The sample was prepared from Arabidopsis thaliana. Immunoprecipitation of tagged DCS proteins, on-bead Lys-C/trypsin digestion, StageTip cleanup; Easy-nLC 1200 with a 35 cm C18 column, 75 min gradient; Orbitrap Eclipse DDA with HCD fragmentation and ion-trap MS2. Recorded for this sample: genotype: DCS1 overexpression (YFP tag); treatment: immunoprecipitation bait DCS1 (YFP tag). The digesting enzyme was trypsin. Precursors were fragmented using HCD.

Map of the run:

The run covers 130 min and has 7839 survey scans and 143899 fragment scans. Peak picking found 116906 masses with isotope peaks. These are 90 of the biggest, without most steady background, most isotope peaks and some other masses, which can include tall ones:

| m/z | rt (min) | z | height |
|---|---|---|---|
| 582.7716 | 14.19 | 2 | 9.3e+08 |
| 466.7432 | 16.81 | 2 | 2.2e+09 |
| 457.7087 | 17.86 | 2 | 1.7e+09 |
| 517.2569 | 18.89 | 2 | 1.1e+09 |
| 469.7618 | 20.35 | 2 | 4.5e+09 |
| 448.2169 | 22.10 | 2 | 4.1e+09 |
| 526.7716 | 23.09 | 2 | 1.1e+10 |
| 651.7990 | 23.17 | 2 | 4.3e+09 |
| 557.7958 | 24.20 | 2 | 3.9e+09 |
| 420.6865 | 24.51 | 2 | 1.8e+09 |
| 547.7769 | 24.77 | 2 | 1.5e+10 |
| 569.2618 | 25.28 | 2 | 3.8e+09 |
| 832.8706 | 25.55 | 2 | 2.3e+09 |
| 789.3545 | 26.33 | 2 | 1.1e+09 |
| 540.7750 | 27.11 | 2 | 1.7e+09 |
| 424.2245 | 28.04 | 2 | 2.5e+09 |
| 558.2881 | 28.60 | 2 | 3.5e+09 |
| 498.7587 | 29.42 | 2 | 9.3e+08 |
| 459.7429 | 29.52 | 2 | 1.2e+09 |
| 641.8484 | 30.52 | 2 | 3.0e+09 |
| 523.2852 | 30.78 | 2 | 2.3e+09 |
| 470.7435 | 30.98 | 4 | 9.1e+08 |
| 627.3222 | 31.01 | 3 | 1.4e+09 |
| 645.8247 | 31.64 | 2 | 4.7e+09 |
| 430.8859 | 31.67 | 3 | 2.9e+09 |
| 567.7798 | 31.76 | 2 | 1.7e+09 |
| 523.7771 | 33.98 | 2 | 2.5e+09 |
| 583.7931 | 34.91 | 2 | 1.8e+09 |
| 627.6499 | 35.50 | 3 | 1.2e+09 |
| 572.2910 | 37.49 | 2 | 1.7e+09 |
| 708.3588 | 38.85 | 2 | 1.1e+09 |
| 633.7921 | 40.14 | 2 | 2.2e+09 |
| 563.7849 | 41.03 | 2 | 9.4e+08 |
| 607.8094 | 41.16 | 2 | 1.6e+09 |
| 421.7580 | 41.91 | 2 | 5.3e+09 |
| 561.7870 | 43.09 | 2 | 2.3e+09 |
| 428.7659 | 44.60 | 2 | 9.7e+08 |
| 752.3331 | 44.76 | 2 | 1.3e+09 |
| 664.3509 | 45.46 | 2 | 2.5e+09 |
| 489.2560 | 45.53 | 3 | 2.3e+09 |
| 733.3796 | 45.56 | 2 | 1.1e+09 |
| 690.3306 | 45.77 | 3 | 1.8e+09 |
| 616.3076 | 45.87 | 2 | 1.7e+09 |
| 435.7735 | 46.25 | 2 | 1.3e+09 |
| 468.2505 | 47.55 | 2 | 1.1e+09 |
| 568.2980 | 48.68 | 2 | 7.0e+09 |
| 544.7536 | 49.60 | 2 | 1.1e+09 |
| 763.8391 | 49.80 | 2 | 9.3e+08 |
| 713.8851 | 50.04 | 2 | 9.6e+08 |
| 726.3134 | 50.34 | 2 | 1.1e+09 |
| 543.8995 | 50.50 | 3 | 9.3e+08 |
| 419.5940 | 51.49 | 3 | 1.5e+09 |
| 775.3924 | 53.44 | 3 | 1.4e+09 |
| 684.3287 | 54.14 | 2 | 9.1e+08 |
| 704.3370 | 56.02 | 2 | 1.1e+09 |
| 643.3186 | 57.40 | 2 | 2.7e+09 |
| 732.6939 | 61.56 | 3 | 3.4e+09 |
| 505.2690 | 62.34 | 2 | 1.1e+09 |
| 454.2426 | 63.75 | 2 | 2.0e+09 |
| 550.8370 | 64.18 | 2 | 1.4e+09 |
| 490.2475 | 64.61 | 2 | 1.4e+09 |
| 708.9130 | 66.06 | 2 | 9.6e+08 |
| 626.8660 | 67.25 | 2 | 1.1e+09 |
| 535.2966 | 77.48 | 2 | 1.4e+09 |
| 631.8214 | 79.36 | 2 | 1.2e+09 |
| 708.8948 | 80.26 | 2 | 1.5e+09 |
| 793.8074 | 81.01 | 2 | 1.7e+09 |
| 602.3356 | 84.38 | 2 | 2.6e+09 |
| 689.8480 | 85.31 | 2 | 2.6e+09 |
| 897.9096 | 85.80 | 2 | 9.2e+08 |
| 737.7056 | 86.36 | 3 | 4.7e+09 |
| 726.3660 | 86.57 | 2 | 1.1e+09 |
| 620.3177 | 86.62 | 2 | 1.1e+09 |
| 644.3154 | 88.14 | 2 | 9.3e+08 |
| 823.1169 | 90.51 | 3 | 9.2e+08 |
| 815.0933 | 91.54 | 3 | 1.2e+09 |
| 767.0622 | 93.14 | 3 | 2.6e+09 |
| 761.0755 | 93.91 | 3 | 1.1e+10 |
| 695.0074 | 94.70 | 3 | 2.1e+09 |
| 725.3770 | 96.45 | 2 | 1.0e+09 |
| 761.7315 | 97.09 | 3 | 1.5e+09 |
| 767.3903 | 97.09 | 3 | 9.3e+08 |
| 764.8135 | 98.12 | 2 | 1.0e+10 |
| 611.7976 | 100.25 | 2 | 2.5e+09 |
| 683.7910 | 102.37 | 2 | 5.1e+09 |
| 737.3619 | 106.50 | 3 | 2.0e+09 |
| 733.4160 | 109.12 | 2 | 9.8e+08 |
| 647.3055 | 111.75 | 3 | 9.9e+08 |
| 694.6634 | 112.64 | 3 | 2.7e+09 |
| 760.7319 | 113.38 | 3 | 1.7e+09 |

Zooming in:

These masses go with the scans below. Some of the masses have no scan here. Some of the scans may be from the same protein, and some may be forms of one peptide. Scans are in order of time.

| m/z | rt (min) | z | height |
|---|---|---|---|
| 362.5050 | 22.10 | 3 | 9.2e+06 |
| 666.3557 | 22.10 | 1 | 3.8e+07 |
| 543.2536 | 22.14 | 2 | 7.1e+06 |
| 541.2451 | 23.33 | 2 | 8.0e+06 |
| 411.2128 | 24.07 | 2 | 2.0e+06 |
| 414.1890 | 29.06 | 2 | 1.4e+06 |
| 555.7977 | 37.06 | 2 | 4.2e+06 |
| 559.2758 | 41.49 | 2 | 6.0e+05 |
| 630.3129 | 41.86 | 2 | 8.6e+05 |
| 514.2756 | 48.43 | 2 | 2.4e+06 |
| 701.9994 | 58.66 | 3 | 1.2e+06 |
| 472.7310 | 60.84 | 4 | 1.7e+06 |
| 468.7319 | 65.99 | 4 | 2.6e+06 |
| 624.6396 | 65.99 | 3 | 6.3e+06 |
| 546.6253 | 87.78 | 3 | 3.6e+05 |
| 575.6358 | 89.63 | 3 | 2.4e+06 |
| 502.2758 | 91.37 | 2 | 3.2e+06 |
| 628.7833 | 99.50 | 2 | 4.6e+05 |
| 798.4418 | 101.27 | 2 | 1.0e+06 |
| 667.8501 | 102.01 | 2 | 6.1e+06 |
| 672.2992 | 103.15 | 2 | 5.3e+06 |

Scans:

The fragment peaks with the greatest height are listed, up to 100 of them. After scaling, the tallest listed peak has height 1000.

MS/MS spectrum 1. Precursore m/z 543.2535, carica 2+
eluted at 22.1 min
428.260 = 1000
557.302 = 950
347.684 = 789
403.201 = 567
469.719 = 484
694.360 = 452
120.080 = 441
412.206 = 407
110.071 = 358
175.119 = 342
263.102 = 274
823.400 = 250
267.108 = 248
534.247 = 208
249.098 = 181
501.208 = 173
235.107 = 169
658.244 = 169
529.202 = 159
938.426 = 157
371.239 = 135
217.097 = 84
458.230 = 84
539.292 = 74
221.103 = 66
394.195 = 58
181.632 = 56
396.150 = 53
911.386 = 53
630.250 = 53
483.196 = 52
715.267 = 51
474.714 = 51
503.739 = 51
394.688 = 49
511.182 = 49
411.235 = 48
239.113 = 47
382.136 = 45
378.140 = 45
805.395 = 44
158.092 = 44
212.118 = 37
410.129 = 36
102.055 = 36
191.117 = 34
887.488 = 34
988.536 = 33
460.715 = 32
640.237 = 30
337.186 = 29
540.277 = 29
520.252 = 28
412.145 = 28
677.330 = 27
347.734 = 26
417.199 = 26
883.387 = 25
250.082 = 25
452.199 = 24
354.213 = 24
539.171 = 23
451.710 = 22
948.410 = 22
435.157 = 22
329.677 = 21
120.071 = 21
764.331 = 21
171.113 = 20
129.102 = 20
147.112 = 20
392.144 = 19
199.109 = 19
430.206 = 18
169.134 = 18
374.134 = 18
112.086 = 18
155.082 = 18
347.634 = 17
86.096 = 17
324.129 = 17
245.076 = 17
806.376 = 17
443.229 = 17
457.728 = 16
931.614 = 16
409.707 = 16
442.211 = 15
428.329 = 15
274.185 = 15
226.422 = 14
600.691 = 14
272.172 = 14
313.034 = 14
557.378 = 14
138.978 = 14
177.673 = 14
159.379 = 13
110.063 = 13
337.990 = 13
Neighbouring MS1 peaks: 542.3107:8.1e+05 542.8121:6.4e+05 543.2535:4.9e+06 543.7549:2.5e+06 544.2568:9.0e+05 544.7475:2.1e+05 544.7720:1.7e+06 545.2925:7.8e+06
Peptide: FDEHEGPVR
Confidence: 99%
From: Coatomer subunit alpha-2 (At2g21390, Q9SJT9) (or a close relative)
Annotated peaks:
| m/z | ion |
|---|---|
| 102.055 | immonium E |
| 110.071 | immonium H |
| 112.086 | immonium R-NH3 |
| 120.080 | immonium F |
| 155.082 | internal GP |
| 158.092 | y_1-NH3 |
| 175.119 | y_1 |
| 235.107 | a_2 |
| 239.113 | internal EH-CO |
| 245.076 | internal DE |
| 249.098 | internal EH-H2O |
| 263.102 | b_2 |
| 267.108 | internal EH |
| 274.185 | y_2 |
| 324.129 | internal HEG |
| 347.684 | y_6++ |
| 354.213 | y_3-NH3 |
| 371.239 | y_3 |
| 374.134 | b_3-H2O |
| 378.140 | internal EHE-H2O |
| 382.136 | internal DEH |
| 392.144 | b_3 |
| 396.150 | internal EHE |
| 403.201 | y_7-H2O++ |
| 411.235 | y_4-NH3 |
| 412.206 | y_7++ |
| 428.260 | y_4 |
| 460.715 | y_8-H2O++ |
| 469.719 | y_8++ |
| 501.208 | a_4 |
| 529.202 | b_4 |
| 534.247 | precursor-H2O++ |
| 539.292 | y_5-H2O |
| 540.277 | y_5-NH3 |
| 557.302 | y_5 |
| 630.250 | a_5 |
| 640.237 | b_5-H2O |
| 658.244 | b_5 |
| 677.330 | y_6-NH3 |
| 694.360 | y_6 |
| 715.267 | b_6 |
| 805.395 | y_7-H2O |
| 806.376 | y_7-NH3 |
| 823.400 | y_7 |
| 883.387 | a_8 |
| 911.386 | b_8 |
| 938.426 | y_8 |

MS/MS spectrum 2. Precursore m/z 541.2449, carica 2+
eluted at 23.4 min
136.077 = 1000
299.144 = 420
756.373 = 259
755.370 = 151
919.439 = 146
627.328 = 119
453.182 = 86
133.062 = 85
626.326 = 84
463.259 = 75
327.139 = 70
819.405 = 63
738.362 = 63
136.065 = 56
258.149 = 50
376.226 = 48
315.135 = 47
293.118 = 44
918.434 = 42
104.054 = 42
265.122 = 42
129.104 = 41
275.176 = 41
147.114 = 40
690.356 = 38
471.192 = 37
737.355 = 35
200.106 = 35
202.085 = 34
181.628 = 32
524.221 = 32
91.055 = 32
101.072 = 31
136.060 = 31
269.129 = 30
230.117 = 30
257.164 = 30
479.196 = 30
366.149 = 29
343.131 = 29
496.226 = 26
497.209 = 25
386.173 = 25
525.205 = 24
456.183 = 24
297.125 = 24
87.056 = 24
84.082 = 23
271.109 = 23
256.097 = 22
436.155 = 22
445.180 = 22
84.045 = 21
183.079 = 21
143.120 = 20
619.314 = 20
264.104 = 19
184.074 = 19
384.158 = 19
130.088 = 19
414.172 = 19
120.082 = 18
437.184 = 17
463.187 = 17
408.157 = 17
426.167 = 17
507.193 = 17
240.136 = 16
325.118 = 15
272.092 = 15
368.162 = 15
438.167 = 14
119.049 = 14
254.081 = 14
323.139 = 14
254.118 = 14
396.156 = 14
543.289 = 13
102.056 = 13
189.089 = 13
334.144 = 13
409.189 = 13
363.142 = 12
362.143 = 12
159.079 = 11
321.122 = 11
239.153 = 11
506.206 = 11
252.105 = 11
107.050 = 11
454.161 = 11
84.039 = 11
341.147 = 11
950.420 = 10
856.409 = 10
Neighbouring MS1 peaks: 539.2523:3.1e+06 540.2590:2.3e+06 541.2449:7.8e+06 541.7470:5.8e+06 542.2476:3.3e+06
Peptide: YYEYSTQK
Confidence: 99%
From: Coatomer subunit alpha-2 (At2g21390, Q9SJT9)
Annotated peaks:
| m/z | ion |
|---|---|
| 84.045 | immonium E-H2O |
| 84.082 | immonium K-NH3 |
| 101.072 | immonium Q |
| 102.056 | immonium E |
| 129.104 | y_1-H2O |
| 130.088 | y_1-NH3 |
| 136.077 | immonium Y |
| 147.114 | y_1 |
| 189.089 | internal ST |
| 230.117 | internal TQ |
| 257.164 | y_2-H2O |
| 258.149 | y_2-NH3 |
| 265.122 | internal YE-CO |
| 275.176 | y_2 |
| 293.118 | internal YE |
| 299.144 | a_2 |
| 327.139 | b_2 |
| 376.226 | y_3 |
| 456.183 | b_3 |
| 463.259 | y_4 |
| 626.326 | y_5 |
| 737.355 | y_6-H2O |
| 755.370 | y_6 |
| 918.434 | y_7 |

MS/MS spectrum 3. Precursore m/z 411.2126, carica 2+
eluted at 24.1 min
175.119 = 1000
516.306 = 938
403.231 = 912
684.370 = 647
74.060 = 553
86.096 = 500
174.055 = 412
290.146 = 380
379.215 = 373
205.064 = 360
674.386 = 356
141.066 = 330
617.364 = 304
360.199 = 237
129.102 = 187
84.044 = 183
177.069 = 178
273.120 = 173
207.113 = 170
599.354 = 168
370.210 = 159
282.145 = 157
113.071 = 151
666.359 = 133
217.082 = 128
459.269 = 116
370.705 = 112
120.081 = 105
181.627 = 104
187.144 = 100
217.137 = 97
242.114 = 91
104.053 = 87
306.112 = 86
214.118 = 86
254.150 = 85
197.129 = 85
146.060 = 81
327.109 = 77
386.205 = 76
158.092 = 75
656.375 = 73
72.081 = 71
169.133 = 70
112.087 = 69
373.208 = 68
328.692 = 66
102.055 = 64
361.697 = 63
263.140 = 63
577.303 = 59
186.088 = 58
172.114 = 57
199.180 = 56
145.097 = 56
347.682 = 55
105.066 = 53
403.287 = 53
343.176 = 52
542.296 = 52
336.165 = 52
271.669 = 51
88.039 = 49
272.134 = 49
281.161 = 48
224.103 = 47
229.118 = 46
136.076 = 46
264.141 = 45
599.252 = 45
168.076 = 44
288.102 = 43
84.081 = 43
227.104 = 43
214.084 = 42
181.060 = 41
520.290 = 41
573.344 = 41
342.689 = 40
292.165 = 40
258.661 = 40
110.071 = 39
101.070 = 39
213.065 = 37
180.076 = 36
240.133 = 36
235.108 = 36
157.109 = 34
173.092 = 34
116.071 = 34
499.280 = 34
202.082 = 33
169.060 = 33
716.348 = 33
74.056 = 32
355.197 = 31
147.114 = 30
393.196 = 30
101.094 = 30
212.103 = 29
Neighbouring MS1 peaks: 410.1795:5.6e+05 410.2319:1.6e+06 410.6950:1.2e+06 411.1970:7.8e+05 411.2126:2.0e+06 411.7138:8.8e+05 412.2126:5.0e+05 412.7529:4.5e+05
Peptide: M[Oxidation]GTLIDR
Confidence: 99%
From: Coatomer subunit alpha-2 (At2g21390, Q9SJT9) (or a close relative)
Annotated peaks:
| m/z | ion |
|---|---|
| 74.060 | immonium T |
| 86.096 | immonium L/I |
| 88.039 | immonium D |
| 104.053 | immonium M |
| 112.087 | immonium R-NH3 |
| 141.066 | b_2-CH4SO |
| 157.109 | y_1-H2O |
| 158.092 | y_1-NH3 |
| 175.119 | y_1 |
| 177.069 | a_2 |
| 205.064 | b_2 |
| 229.118 | internal ID |
| 242.114 | b_3-CH4SO |
| 258.661 | y_4++ |
| 272.134 | y_2-H2O |
| 273.120 | y_2-NH3 |
| 288.102 | b_3-H2O |
| 290.146 | y_2 |
| 306.112 | b_3 |
| 328.692 | y_6-H2O++ |
| 355.197 | b_4-CH4SO |
| 379.215 | precursor-CH4SO++ |
| 386.205 | y_3-NH3 |
| 403.231 | y_3 |
| 599.354 | y_5-H2O |
| 617.364 | y_5 |
| 656.375 | y_6-H2O |
| 674.386 | y_6 |

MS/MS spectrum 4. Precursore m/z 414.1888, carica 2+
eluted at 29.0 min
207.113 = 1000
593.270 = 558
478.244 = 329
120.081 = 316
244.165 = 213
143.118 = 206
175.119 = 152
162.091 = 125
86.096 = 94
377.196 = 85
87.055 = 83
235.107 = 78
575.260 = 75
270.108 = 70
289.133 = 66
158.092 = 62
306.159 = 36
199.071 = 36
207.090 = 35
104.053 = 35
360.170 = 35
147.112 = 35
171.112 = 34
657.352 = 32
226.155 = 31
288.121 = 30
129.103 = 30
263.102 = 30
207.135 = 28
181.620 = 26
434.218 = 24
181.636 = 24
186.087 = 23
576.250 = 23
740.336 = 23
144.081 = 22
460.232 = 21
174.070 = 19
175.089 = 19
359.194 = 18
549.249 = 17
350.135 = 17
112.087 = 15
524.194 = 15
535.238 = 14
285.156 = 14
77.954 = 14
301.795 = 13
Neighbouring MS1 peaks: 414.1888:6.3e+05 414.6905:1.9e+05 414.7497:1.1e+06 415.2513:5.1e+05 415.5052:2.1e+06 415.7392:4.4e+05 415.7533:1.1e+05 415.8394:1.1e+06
Peptide: SFDTAMR
Confidence: 99%
From: Coatomer subunit alpha-2 (At2g21390, Q9SJT9) (or a close relative)
Annotated peaks:
| m/z | ion |
|---|---|
| 104.053 | immonium M |
| 112.087 | immonium R-NH3 |
| 120.081 | immonium F |
| 158.092 | y_1-NH3 |
| 175.119 | y_1 |
| 207.113 | a_2 |
| 235.107 | b_2 |
| 263.102 | internal FD |
| 270.108 | internal DTA-H2O |
| 288.121 | internal DTA |
| 289.133 | y_2-NH3 |
| 306.159 | y_2 |
| 350.135 | b_3 |
| 360.170 | y_3-NH3 |
| 377.196 | y_3 |
| 460.232 | y_4-H2O |
| 478.244 | y_4 |
| 575.260 | y_5-H2O |
| 576.250 | y_5-NH3 |
| 593.270 | y_5 |
| 740.336 | y_6 |

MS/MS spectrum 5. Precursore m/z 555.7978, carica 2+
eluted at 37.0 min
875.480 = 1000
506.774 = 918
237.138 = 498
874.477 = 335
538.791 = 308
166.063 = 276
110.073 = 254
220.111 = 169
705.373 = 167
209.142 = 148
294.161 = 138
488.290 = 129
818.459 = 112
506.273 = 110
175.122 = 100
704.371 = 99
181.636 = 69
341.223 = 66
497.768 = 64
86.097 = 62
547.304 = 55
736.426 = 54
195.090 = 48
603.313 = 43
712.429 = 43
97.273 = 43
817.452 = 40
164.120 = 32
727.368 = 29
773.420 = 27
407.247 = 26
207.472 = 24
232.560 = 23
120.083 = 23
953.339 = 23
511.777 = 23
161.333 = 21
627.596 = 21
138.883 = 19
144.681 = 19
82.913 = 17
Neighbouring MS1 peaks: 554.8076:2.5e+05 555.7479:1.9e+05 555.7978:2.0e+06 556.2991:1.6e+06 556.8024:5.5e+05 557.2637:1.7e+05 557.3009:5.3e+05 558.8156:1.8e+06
Peptide: VHGLTDIAER
Confidence: 99%
From: Coatomer subunit alpha-2 (At2g21390, Q9SJT9)
Annotated peaks:
| m/z | ion |
|---|---|
| 86.097 | immonium L/I |
| 110.073 | immonium H |
| 175.122 | y_1 |
| 209.142 | a_2 |
| 237.138 | b_2 |
| 294.161 | b_3 |
| 407.247 | b_4 |
| 488.290 | y_4 |
| 506.273 | y_9++ |
| 603.313 | y_5 |
| 704.371 | y_6 |
| 817.452 | y_7 |
| 874.477 | y_8 |

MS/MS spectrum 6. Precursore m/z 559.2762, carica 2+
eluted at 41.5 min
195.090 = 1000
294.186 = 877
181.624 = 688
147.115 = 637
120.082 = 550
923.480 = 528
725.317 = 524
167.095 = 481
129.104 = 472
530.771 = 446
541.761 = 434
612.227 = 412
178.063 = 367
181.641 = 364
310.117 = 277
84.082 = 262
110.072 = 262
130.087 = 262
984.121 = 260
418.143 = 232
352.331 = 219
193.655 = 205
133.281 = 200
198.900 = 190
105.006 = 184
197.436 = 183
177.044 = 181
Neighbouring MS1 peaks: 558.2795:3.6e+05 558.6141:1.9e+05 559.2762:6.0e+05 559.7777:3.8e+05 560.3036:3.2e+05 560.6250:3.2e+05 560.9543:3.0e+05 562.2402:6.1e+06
Peptide: GHDNGMIVFK
Confidence: 99%
From: Coatomer subunit alpha-2 (At2g21390, Q9SJT9)
Annotated peaks:
| m/z | ion |
|---|---|
| 84.082 | immonium K-NH3 |
| 110.072 | immonium H |
| 120.082 | immonium F |
| 129.104 | y_1-H2O |
| 130.087 | y_1-NH3 |
| 147.115 | y_1 |
| 167.095 | a_2 |
| 195.090 | b_2 |
| 294.186 | y_2 |
| 310.117 | b_3 |
| 418.143 | internal DNGM |
| 530.771 | y_9++ |
| 612.227 | b_6 |
| 725.317 | b_7 |
| 923.480 | y_8 |

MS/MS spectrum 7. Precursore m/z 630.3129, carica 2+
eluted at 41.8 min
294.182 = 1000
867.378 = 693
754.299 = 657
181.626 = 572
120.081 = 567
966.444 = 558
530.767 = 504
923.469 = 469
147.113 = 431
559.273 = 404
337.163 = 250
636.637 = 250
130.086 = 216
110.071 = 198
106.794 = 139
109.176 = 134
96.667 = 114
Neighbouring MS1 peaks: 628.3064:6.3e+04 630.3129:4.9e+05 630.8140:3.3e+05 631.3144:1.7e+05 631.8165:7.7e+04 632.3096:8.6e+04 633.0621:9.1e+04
Compared with scan 6, the neutral mass is about 142.07 Da heavier. Shared peaks include scan 6's y_1, y_2, y_8 and y_9++. Shifted by that mass: scan 6's b_2 to 337.163 (b_4 here), b_6 to 754.299 (b_8 here), b_7 to 867.378 (b_9 here).
Peptide: AAGHDNGMIVFK
Confidence: 99%
From: Coatomer subunit alpha-2 (At2g21390, Q9SJT9)
Annotated peaks:
| m/z | ion |
|---|---|
| 110.071 | immonium H |
| 120.081 | immonium F |
| 130.086 | y_1-NH3 |
| 147.113 | y_1 |
| 294.182 | y_2 |
| 337.163 | b_4 |
| 530.767 | y_9++ |
| 559.273 | y_10++ |
| 754.299 | b_8 |
| 867.378 | b_9 |
| 923.469 | y_8 |
| 966.444 | b_10 |

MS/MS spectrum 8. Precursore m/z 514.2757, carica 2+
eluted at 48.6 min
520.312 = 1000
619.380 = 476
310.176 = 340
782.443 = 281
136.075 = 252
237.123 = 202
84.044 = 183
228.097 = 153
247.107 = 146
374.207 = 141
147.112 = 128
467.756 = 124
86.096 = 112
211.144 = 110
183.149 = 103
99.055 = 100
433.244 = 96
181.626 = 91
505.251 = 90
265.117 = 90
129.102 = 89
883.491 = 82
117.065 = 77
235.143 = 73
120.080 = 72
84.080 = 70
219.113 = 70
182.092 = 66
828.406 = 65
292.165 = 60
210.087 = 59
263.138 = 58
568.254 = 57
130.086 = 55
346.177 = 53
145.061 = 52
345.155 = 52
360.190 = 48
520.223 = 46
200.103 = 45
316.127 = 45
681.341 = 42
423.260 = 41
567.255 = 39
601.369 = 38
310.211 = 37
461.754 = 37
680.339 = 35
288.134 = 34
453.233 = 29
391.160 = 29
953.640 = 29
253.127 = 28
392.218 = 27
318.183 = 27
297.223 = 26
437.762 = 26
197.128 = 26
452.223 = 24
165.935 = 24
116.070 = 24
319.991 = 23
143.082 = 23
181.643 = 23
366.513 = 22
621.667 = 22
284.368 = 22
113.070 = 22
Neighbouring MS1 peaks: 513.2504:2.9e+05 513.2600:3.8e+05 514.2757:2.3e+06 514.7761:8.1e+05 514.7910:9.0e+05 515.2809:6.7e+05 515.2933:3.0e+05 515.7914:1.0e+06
Peptide: GSTYVPIYK
Confidence: 99%
From: Coatomer subunit alpha-2 (At2g21390, Q9SJT9)
Annotated peaks:
| m/z | ion |
|---|---|
| 84.080 | immonium K-NH3 |
| 86.096 | immonium L/I |
| 117.065 | a_2 |
| 129.102 | y_1-H2O |
| 130.086 | y_1-NH3 |
| 136.075 | immonium Y |
| 145.061 | b_2 |
| 147.112 | y_1 |
| 183.149 | internal PI-CO |
| 197.128 | internal VP |
| 211.144 | internal PI |
| 228.097 | b_3-H2O |
| 235.143 | internal YV-CO |
| 237.123 | internal TY-CO |
| 247.107 | internal TY-H2O |
| 263.138 | internal YV |
| 265.117 | internal TY |
| 292.165 | y_2-H2O |
| 310.176 | y_2 |
| 310.211 | internal VPI |
| 360.190 | internal YVP |
| 374.207 | internal PIY |
| 391.160 | b_4-H2O |
| 423.260 | y_3 |
| 433.244 | y_7-H2O++ |
| 520.312 | y_4 |
| 619.380 | y_5 |
| 782.443 | y_6 |
| 883.491 | y_7 |

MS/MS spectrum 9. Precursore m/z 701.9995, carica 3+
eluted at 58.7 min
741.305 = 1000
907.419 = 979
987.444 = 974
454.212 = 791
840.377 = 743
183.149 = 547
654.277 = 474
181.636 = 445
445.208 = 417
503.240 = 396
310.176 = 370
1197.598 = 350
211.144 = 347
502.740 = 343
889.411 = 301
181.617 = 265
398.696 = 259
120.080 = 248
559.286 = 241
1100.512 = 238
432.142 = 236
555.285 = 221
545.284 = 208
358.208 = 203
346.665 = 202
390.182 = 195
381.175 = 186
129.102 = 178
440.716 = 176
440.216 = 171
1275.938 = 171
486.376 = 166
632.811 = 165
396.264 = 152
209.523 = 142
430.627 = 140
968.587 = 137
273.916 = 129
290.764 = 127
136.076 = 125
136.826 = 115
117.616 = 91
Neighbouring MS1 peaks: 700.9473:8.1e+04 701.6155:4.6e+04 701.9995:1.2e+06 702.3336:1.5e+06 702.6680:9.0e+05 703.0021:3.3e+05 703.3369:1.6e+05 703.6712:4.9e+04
Peptide: GVHFHNSQPLFVSGGDDYK
Confidence: 99%
From: Coatomer subunit alpha-2 (At2g21390, Q9SJT9) (or a close relative)
Annotated peaks:
| m/z | ion |
|---|---|
| 120.080 | immonium F |
| 129.102 | a_2 |
| 136.076 | immonium Y |
| 183.149 | internal PL-CO |
| 211.144 | internal PL |
| 310.176 | y_2 |
| 346.665 | b_6++ |
| 381.175 | b_7-H2O++ |
| 390.182 | b_7++ |
| 445.208 | b_8-H2O++ |
| 454.212 | b_8++ |
| 502.740 | b_9++ |
| 503.240 | b_9++ isotope |
| 559.286 | b_10++ |
| 632.811 | b_11++ |
| 654.277 | y_6 |
| 741.305 | y_7 |
| 840.377 | y_8 |
| 889.411 | b_8-H2O |
| 907.419 | b_8 |
| 987.444 | y_9 |
| 1100.512 | y_10 |
| 1197.598 | y_11 |

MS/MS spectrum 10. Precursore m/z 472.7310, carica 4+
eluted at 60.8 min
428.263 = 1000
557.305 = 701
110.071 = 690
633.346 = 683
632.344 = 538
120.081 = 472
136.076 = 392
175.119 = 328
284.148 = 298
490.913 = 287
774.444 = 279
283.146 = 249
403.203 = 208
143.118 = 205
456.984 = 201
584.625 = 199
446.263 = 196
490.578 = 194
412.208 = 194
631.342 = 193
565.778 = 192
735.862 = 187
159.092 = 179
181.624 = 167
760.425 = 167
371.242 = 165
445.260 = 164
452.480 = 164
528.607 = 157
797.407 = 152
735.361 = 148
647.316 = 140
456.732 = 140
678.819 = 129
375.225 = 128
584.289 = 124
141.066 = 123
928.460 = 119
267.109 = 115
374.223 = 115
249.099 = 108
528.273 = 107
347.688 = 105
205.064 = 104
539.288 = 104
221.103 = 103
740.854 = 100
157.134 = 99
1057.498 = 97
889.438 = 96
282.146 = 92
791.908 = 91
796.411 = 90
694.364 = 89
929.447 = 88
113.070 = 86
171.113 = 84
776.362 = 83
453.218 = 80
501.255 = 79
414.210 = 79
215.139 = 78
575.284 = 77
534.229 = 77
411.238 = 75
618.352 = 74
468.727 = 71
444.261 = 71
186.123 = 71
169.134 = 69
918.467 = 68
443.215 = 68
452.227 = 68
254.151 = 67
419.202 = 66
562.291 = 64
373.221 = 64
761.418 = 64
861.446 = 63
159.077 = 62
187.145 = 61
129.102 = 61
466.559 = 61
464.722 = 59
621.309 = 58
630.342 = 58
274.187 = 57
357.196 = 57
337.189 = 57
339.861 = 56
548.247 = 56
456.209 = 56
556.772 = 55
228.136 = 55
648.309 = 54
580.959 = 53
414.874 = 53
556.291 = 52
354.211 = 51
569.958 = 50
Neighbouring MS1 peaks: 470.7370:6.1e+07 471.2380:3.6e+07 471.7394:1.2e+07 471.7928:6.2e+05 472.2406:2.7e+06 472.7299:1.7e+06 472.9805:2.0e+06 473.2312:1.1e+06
Relative to scan 3, the neutral mass is about 1066.48 Da heavier. The peaks in common include scan 3's b_2 and y_1. Shifted by that mass, divided by the ion's charge: scan 3's y_4++ to 791.908 (y_13++ here).
Peptide: M[Oxidation]GTLIDRFDEHEGPVR
Confidence: 99%
From: Coatomer subunit alpha-2 (At2g21390, Q9SJT9) (or a close relative)
Annotated peaks:
| m/z | ion |
|---|---|
| 110.071 | immonium H |
| 120.081 | immonium F |
| 141.066 | b_2-CH4SO |
| 175.119 | y_1 |
| 186.123 | y_3++ |
| 205.064 | b_2 |
| 254.151 | internal GPV |
| 274.187 | y_2 |
| 347.688 | y_6++ |
| 354.211 | y_3-NH3 |
| 371.242 | y_3 |
| 403.203 | y_7-H2O++ |
| 411.238 | y_4-NH3 |
| 412.208 | y_7++ |
| 419.202 | b_4 |
| 428.263 | y_4 |
| 456.732 | precursor-CH4SO++++ |
| 456.984 | precursor-CH4SO++++ isotope |
| 490.578 | y_12+++ |
| 490.913 | y_12+++ isotope |
| 528.273 | y_13+++ |
| 528.607 | y_13+++ isotope |
| 534.229 | internal DRFD |
| 539.288 | y_5-H2O |
| 548.247 | internal RFDE |
| 557.305 | y_5 |
| 580.959 | y_15+++ |
| 621.309 | y_10++ |
| 647.316 | b_6 |
| 678.819 | y_11++ |
| 694.364 | y_6 |
| 735.361 | y_12++ |
| 735.862 | y_12++ isotope |
| 791.908 | y_13++ |

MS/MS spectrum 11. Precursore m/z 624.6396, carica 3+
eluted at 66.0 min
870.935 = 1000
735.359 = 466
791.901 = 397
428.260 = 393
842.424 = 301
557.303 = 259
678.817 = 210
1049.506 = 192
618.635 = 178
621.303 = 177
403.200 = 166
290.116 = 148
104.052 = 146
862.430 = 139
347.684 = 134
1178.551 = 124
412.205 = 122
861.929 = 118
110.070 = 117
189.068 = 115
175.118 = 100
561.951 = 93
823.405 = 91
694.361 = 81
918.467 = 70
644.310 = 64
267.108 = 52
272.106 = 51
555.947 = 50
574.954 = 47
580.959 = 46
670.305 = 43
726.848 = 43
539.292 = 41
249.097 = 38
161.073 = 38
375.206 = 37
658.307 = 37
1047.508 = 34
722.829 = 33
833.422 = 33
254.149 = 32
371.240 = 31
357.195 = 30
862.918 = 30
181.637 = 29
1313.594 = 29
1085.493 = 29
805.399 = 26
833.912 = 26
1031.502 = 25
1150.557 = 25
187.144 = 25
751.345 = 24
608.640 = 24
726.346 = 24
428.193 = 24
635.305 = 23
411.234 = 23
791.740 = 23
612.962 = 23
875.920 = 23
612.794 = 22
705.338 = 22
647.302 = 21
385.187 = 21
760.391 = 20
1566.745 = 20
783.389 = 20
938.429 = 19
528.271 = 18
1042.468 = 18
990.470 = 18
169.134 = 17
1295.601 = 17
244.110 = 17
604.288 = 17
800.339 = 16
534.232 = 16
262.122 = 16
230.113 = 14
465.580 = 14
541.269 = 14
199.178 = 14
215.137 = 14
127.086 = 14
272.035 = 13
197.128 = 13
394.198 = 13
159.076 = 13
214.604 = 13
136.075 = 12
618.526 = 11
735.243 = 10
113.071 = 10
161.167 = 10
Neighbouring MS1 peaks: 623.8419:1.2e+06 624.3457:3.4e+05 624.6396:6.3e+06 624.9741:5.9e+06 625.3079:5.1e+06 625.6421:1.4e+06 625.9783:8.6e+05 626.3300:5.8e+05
Relative to scan 10, this peptide measures about 16.00 Da lighter. The peaks in common include scan 10's y_6++, y_7++, y_10++, y_11++, y_12++, y_13++, y_13+++ and y_15+++. Shifted by that mass: scan 10's b_2 to 189.068, b_4 to 403.200.
Peptide: MGTLIDRFDEHEGPVR
Confidence: 99%
From: Coatomer subunit alpha-2 (At2g21390, Q9SJT9) (or a close relative)
Annotated peaks:
| m/z | ion |
|---|---|
| 104.052 | immonium M |
| 110.070 | immonium H |
| 159.076 | internal GT |
| 161.073 | a_2 |
| 169.134 | internal PV-CO |
| 175.118 | y_1 |
| 187.144 | internal TL-CO |
| 189.068 | b_2 |
| 197.128 | internal PV |
| 215.137 | internal TL |
| 249.097 | internal EH-H2O |
| 254.149 | internal GPV |
| 262.122 | a_3 |
| 267.108 | internal EH |
| 272.106 | b_3-H2O |
| 290.116 | b_3 |
| 347.684 | y_6++ |
| 371.240 | y_3 |
| 375.206 | a_4 |
| 385.187 | b_4-H2O |
| 403.200 | b_4 |
| 411.234 | y_4-NH3 |
| 412.205 | y_7++ |
| 428.260 | y_4 |
| 528.271 | y_13+++ |
| 534.232 | internal DRFD |
| 539.292 | y_5-H2O |
| 557.303 | y_5 |
| 561.951 | y_14+++ |
| 580.959 | y_15+++ |
| 612.794 | y_10-NH3++ |
| 618.635 | precursor-H2O+++ |
| 621.303 | y_10++ |
| 658.307 | b_11++ |
| 670.305 | y_11-NH3++ |
| 678.817 | y_11++ |
| 694.361 | y_6 |
| 722.829 | b_12++ |
| 726.848 | y_12-NH3++ |
| 735.359 | y_12++ |
| 751.345 | b_13++ |
| 783.389 | y_13-NH3++ |
| 791.901 | y_13++ |
| 805.399 | y_7-H2O |
| 823.405 | y_7 |
| 833.422 | y_14-H2O++ |
| 833.912 | y_14-NH3++ |
| 842.424 | y_14++ |
| 861.929 | y_15-H2O++ |
| 862.430 | y_15-H2O++ isotope |
| 870.935 | y_15++ |
| 938.429 | y_8 |
| 1031.502 | b_9-H2O |
| 1049.506 | b_9 |
| 1085.493 | y_9 |
| 1150.557 | a_10 |
| 1178.551 | b_10 |

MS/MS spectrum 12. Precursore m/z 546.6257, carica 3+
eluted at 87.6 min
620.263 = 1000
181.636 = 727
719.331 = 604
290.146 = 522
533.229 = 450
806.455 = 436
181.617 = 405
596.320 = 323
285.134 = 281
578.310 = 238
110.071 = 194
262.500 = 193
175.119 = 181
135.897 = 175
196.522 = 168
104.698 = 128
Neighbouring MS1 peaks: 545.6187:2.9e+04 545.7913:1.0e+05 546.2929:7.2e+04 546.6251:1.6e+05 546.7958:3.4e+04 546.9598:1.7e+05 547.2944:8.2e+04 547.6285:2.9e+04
Peptide: FHPTLPLIVSGADDR
Confidence: 99%
From: Coatomer subunit alpha-2 (At2g21390, Q9SJT9) (or a close relative)
Annotated peaks:
| m/z | ion |
|---|---|
| 110.071 | immonium H |
| 175.119 | y_1 |
| 285.134 | b_2 |
| 290.146 | y_2 |
| 533.229 | y_5 |
| 578.310 | b_5-H2O |
| 596.320 | b_5 |
| 620.263 | y_6 |
| 719.331 | y_7 |
| 806.455 | b_7 |

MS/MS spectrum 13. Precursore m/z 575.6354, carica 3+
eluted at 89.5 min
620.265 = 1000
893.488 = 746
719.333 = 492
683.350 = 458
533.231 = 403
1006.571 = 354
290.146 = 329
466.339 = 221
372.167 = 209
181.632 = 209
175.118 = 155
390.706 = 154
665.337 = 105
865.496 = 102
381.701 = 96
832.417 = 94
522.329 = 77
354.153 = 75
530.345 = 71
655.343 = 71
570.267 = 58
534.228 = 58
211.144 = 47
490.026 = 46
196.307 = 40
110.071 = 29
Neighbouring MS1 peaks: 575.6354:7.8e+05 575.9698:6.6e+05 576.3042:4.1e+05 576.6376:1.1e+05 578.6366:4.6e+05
Compared with scan 12, this peptide measures about 87.03 Da heavier. Recurring here: scan 12's y_1, y_2, y_5, y_6 and y_7. Moved by the same mass: scan 12's b_2 to 372.167 (b_3 here), b_5 to 683.350 (b_6 here), b_7 to 893.488 (b_8 here).
Peptide: SFHPTLPLIVSGADDR
Confidence: 99%
From: Coatomer subunit alpha-2 (At2g21390, Q9SJT9)
Annotated peaks:
| m/z | ion |
|---|---|
| 110.071 | immonium H |
| 175.118 | y_1 |
| 211.144 | internal LP |
| 290.146 | y_2 |
| 354.153 | b_3-H2O |
| 372.167 | b_3 |
| 381.701 | b_7-H2O++ |
| 390.706 | b_7++ |
| 522.329 | internal PTLPL |
| 533.231 | y_5 |
| 570.267 | b_5 |
| 620.265 | y_6 |
| 665.337 | b_6-H2O |
| 683.350 | b_6 |
| 719.333 | y_7 |
| 832.417 | y_8 |
| 865.496 | a_8 |
| 893.488 | b_8 |
| 1006.571 | b_9 |

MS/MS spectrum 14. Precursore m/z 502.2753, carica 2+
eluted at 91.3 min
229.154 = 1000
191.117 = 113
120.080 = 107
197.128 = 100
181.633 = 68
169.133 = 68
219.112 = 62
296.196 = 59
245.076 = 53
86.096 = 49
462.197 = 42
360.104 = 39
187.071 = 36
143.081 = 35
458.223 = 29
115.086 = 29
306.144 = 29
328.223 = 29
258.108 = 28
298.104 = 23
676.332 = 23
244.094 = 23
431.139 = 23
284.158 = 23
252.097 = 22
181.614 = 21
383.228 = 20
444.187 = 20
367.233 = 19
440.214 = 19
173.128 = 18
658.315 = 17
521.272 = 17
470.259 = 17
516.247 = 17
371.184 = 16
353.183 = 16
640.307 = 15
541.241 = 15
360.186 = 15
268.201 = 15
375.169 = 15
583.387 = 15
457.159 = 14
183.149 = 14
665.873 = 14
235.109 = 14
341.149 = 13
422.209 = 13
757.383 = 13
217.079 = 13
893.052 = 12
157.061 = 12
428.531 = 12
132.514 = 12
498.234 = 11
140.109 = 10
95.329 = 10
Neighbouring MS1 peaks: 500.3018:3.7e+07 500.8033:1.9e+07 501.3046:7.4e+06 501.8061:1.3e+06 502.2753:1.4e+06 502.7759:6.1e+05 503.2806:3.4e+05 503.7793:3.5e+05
Peptide: AFSSSPVVPL
Confidence: 50%
Other possibilities: something else (prob. 50%)
From: Coatomer subunit alpha-2 (At2g21390, Q9SJT9), if the peptide is right
Annotated peaks:
| m/z | ion |
|---|---|
| 86.096 | immonium L/I |
| 120.080 | immonium F |
| 169.133 | internal PV-CO |
| 191.117 | a_2 |
| 197.128 | internal PV |
| 219.112 | b_2 |
| 229.154 | y_2 |
| 235.109 | internal FS |
| 284.158 | internal SPV |
| 296.196 | internal PVV |
| 306.144 | b_3 |
| 328.223 | y_3 |
| 375.169 | b_4-H2O |
| 383.228 | internal SPVV |
| 462.197 | b_5-H2O |
| 658.315 | b_7-H2O |
| 676.332 | b_7 |
| 757.383 | b_8-H2O |

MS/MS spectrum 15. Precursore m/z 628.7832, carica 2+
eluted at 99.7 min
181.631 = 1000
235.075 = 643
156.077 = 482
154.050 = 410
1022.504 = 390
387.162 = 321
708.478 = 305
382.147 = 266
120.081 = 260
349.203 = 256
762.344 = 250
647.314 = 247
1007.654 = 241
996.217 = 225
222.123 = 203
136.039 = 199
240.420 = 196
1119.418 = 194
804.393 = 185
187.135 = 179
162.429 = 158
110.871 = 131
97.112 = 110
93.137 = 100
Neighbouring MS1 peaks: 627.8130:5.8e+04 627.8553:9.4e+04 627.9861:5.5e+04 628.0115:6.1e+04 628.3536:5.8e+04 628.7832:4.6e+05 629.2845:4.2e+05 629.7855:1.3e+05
Peptide: SM[Oxidation]FLDLFSGSH
Confidence: 99%
From: Coatomer subunit alpha-2 (At2g21390, Q9SJT9)
Annotated peaks:
| m/z | ion |
|---|---|
| 120.081 | immonium F |
| 156.077 | y_1 |
| 235.075 | b_2 |
| 382.147 | b_3 |
| 387.162 | y_4 |
| 647.314 | y_6 |
| 762.344 | y_7 |

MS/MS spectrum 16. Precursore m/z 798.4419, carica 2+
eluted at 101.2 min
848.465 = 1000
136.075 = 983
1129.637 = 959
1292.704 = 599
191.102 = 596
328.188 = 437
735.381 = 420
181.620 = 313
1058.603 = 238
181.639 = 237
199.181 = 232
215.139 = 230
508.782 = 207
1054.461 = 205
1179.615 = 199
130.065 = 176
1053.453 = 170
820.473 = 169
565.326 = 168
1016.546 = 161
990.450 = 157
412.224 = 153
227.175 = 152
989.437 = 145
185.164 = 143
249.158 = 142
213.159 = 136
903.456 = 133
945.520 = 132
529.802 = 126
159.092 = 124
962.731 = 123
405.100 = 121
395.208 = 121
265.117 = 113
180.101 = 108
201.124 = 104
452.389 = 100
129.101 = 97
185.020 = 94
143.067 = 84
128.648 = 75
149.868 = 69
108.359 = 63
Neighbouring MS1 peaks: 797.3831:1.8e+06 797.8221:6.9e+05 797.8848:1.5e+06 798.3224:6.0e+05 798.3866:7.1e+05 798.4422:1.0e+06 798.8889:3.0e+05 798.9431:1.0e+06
Peptide: ILENAGHLPLAYITA
Confidence: 99%
From: Coatomer subunit alpha-2 (At2g21390, Q9SJT9) (or a close relative)
Annotated peaks:
| m/z | ion |
|---|---|
| 136.075 | immonium Y |
| 191.102 | y_2 |
| 199.181 | a_2 |
| 215.139 | internal IT |
| 227.175 | b_2 |
| 529.802 | b_10++ |
| 565.326 | b_11++ |
| 735.381 | b_7 |
| 820.473 | a_8 |
| 848.465 | b_8 |
| 945.520 | b_9 |
| 1058.603 | b_10 |
| 1129.637 | b_11 |
| 1292.704 | b_12 |

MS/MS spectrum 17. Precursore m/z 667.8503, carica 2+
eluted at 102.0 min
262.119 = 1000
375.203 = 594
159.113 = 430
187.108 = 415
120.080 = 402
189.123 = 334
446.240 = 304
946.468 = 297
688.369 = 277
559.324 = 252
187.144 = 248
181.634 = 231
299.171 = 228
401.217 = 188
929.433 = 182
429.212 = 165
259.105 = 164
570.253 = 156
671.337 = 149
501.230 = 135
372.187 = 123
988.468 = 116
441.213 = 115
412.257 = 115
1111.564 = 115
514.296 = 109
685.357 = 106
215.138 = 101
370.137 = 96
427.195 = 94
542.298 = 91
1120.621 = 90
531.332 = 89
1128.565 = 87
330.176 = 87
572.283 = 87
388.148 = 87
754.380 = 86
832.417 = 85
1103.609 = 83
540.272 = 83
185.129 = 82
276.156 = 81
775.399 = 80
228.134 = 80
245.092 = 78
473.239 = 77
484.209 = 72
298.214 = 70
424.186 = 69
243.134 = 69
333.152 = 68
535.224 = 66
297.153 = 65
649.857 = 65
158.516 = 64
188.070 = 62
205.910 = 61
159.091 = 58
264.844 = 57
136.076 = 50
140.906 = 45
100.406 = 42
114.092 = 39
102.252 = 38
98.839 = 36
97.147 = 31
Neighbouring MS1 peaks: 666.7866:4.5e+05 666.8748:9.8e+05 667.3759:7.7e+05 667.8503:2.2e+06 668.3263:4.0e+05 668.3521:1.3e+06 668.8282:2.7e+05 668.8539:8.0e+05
Peptide: FNLALESGNISVA
Confidence: 99%
From: Coatomer subunit alpha-2 (At2g21390, Q9SJT9) (or a close relative)
Annotated peaks:
| m/z | ion |
|---|---|
| 120.080 | immonium F |
| 159.113 | internal SV-CO |
| 185.129 | internal LA |
| 187.108 | internal SV |
| 189.123 | y_2 |
| 215.138 | internal LE-CO |
| 228.134 | internal NL |
| 243.134 | internal LE |
| 245.092 | b_2-NH3 |
| 259.105 | internal SGN |
| 262.119 | b_2 |
| 276.156 | y_3 |
| 298.214 | internal LAL |
| 299.171 | internal NLA |
| 372.187 | internal SGNI |
| 375.203 | b_3 |
| 388.148 | internal ESGN |
| 412.257 | internal NLAL |
| 429.212 | b_4-NH3 |
| 446.240 | b_4 |
| 531.332 | a_5 |
| 542.298 | b_5-NH3 |
| 559.324 | b_5 |
| 671.337 | b_6-NH3 |
| 688.369 | b_6 |
| 775.399 | b_7 |
| 832.417 | b_8 |
| 929.433 | b_9-NH3 |
| 946.468 | b_9 |
| 1128.565 | b_11-H2O |

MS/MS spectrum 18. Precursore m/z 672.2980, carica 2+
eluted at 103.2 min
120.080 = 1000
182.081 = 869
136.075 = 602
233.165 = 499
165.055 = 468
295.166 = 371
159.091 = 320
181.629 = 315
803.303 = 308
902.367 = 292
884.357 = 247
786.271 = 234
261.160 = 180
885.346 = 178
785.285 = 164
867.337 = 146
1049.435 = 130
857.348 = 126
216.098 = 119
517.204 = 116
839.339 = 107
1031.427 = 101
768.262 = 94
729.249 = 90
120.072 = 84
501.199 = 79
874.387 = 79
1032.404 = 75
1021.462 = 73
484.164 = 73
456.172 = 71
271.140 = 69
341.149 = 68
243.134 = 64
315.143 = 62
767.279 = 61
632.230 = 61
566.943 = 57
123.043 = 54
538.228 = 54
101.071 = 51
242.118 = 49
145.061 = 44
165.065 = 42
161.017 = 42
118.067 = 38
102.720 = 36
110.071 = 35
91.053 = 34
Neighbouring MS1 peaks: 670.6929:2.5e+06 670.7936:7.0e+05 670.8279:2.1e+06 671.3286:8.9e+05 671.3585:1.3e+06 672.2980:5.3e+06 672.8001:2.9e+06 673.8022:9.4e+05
Peptide: SGAWDDNGVFIY
Confidence: 99%
From: Coatomer subunit alpha-2 (At2g21390, Q9SJT9) (or a close relative)
Annotated peaks:
| m/z | ion |
|---|---|
| 120.080 | immonium F |
| 136.075 | immonium Y |
| 145.061 | b_2 |
| 159.091 | immonium W |
| 182.081 | y_1 |
| 216.098 | b_3 |
| 233.165 | internal FI-CO |
| 261.160 | internal FI |
| 271.140 | internal NGV |
| 295.166 | y_2 |
| 315.143 | internal GAW |
| 517.204 | b_5 |
| 632.230 | b_6 |
| 729.249 | b_7-NH3 |
| 785.285 | b_8-H2O |
| 786.271 | b_8-NH3 |
| 803.303 | b_8 |
| 884.357 | b_9-H2O |
| 885.346 | b_9-NH3 |
| 902.367 | b_9 |
| 1031.427 | b_10-H2O |
| 1032.404 | b_10-NH3 |
| 1049.435 | b_10 |

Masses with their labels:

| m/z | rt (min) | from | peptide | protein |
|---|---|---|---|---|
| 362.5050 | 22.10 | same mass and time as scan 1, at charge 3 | FDEHEGPVR | At2g21390 (or a close relative) |
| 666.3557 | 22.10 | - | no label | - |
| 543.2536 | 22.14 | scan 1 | FDEHEGPVR | At2g21390 (or a close relative) |
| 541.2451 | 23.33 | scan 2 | YYEYSTQK | At2g21390 |
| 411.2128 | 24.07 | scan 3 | M[Oxidation]GTLIDR | At2g21390 (or a close relative) |
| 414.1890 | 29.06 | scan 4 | SFDTAMR | At2g21390 (or a close relative) |
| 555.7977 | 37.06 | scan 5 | VHGLTDIAER | At2g21390 |
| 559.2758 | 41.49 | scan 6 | GHDNGMIVFK | At2g21390 |
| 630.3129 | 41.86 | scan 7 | AAGHDNGMIVFK | At2g21390 |
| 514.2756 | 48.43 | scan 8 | GSTYVPIYK | At2g21390 |
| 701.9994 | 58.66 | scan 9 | GVHFHNSQPLFVSGGDDYK | At2g21390 (or a close relative) |
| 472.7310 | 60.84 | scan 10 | M[Oxidation]GTLIDRFDEHEGPVR | At2g21390 (or a close relative) |
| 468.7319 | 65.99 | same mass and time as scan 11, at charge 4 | MGTLIDRFDEHEGPVR | At2g21390 (or a close relative) |
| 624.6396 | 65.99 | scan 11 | MGTLIDRFDEHEGPVR | At2g21390 (or a close relative) |
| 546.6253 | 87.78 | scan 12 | FHPTLPLIVSGADDR | At2g21390 (or a close relative) |
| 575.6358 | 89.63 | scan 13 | SFHPTLPLIVSGADDR | At2g21390 |
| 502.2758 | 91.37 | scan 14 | AFSSSPVVPL (only a guess) | At2g21390, if the peptide is right |
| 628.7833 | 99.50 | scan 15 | SM[Oxidation]FLDLFSGSH | At2g21390 |
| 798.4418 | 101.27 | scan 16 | ILENAGHLPLAYITA | At2g21390 (or a close relative) |
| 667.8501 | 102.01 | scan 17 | FNLALESGNISVA | At2g21390 (or a close relative) |
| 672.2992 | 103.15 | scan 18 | SGAWDDNGVFIY | At2g21390 (or a close relative) |

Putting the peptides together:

- Scans 1, 2, 3, 4, 5, 6, 7, 8, 9, 10, 11, 12, 13, 15, 16, 17 and 18: 16 peptides of Coatomer subunit alpha-2 (At2g21390, Q9SJT9). These scans cover residues 40-74, 211-226, 306-317, 342-349, 534-545, 651-663, 750-764, 766-775, 930-936, 952-962 and 1164-1172 of its 1218 residues. 9 of the peptides could also come from a close relative. Scan 14 may belong here too.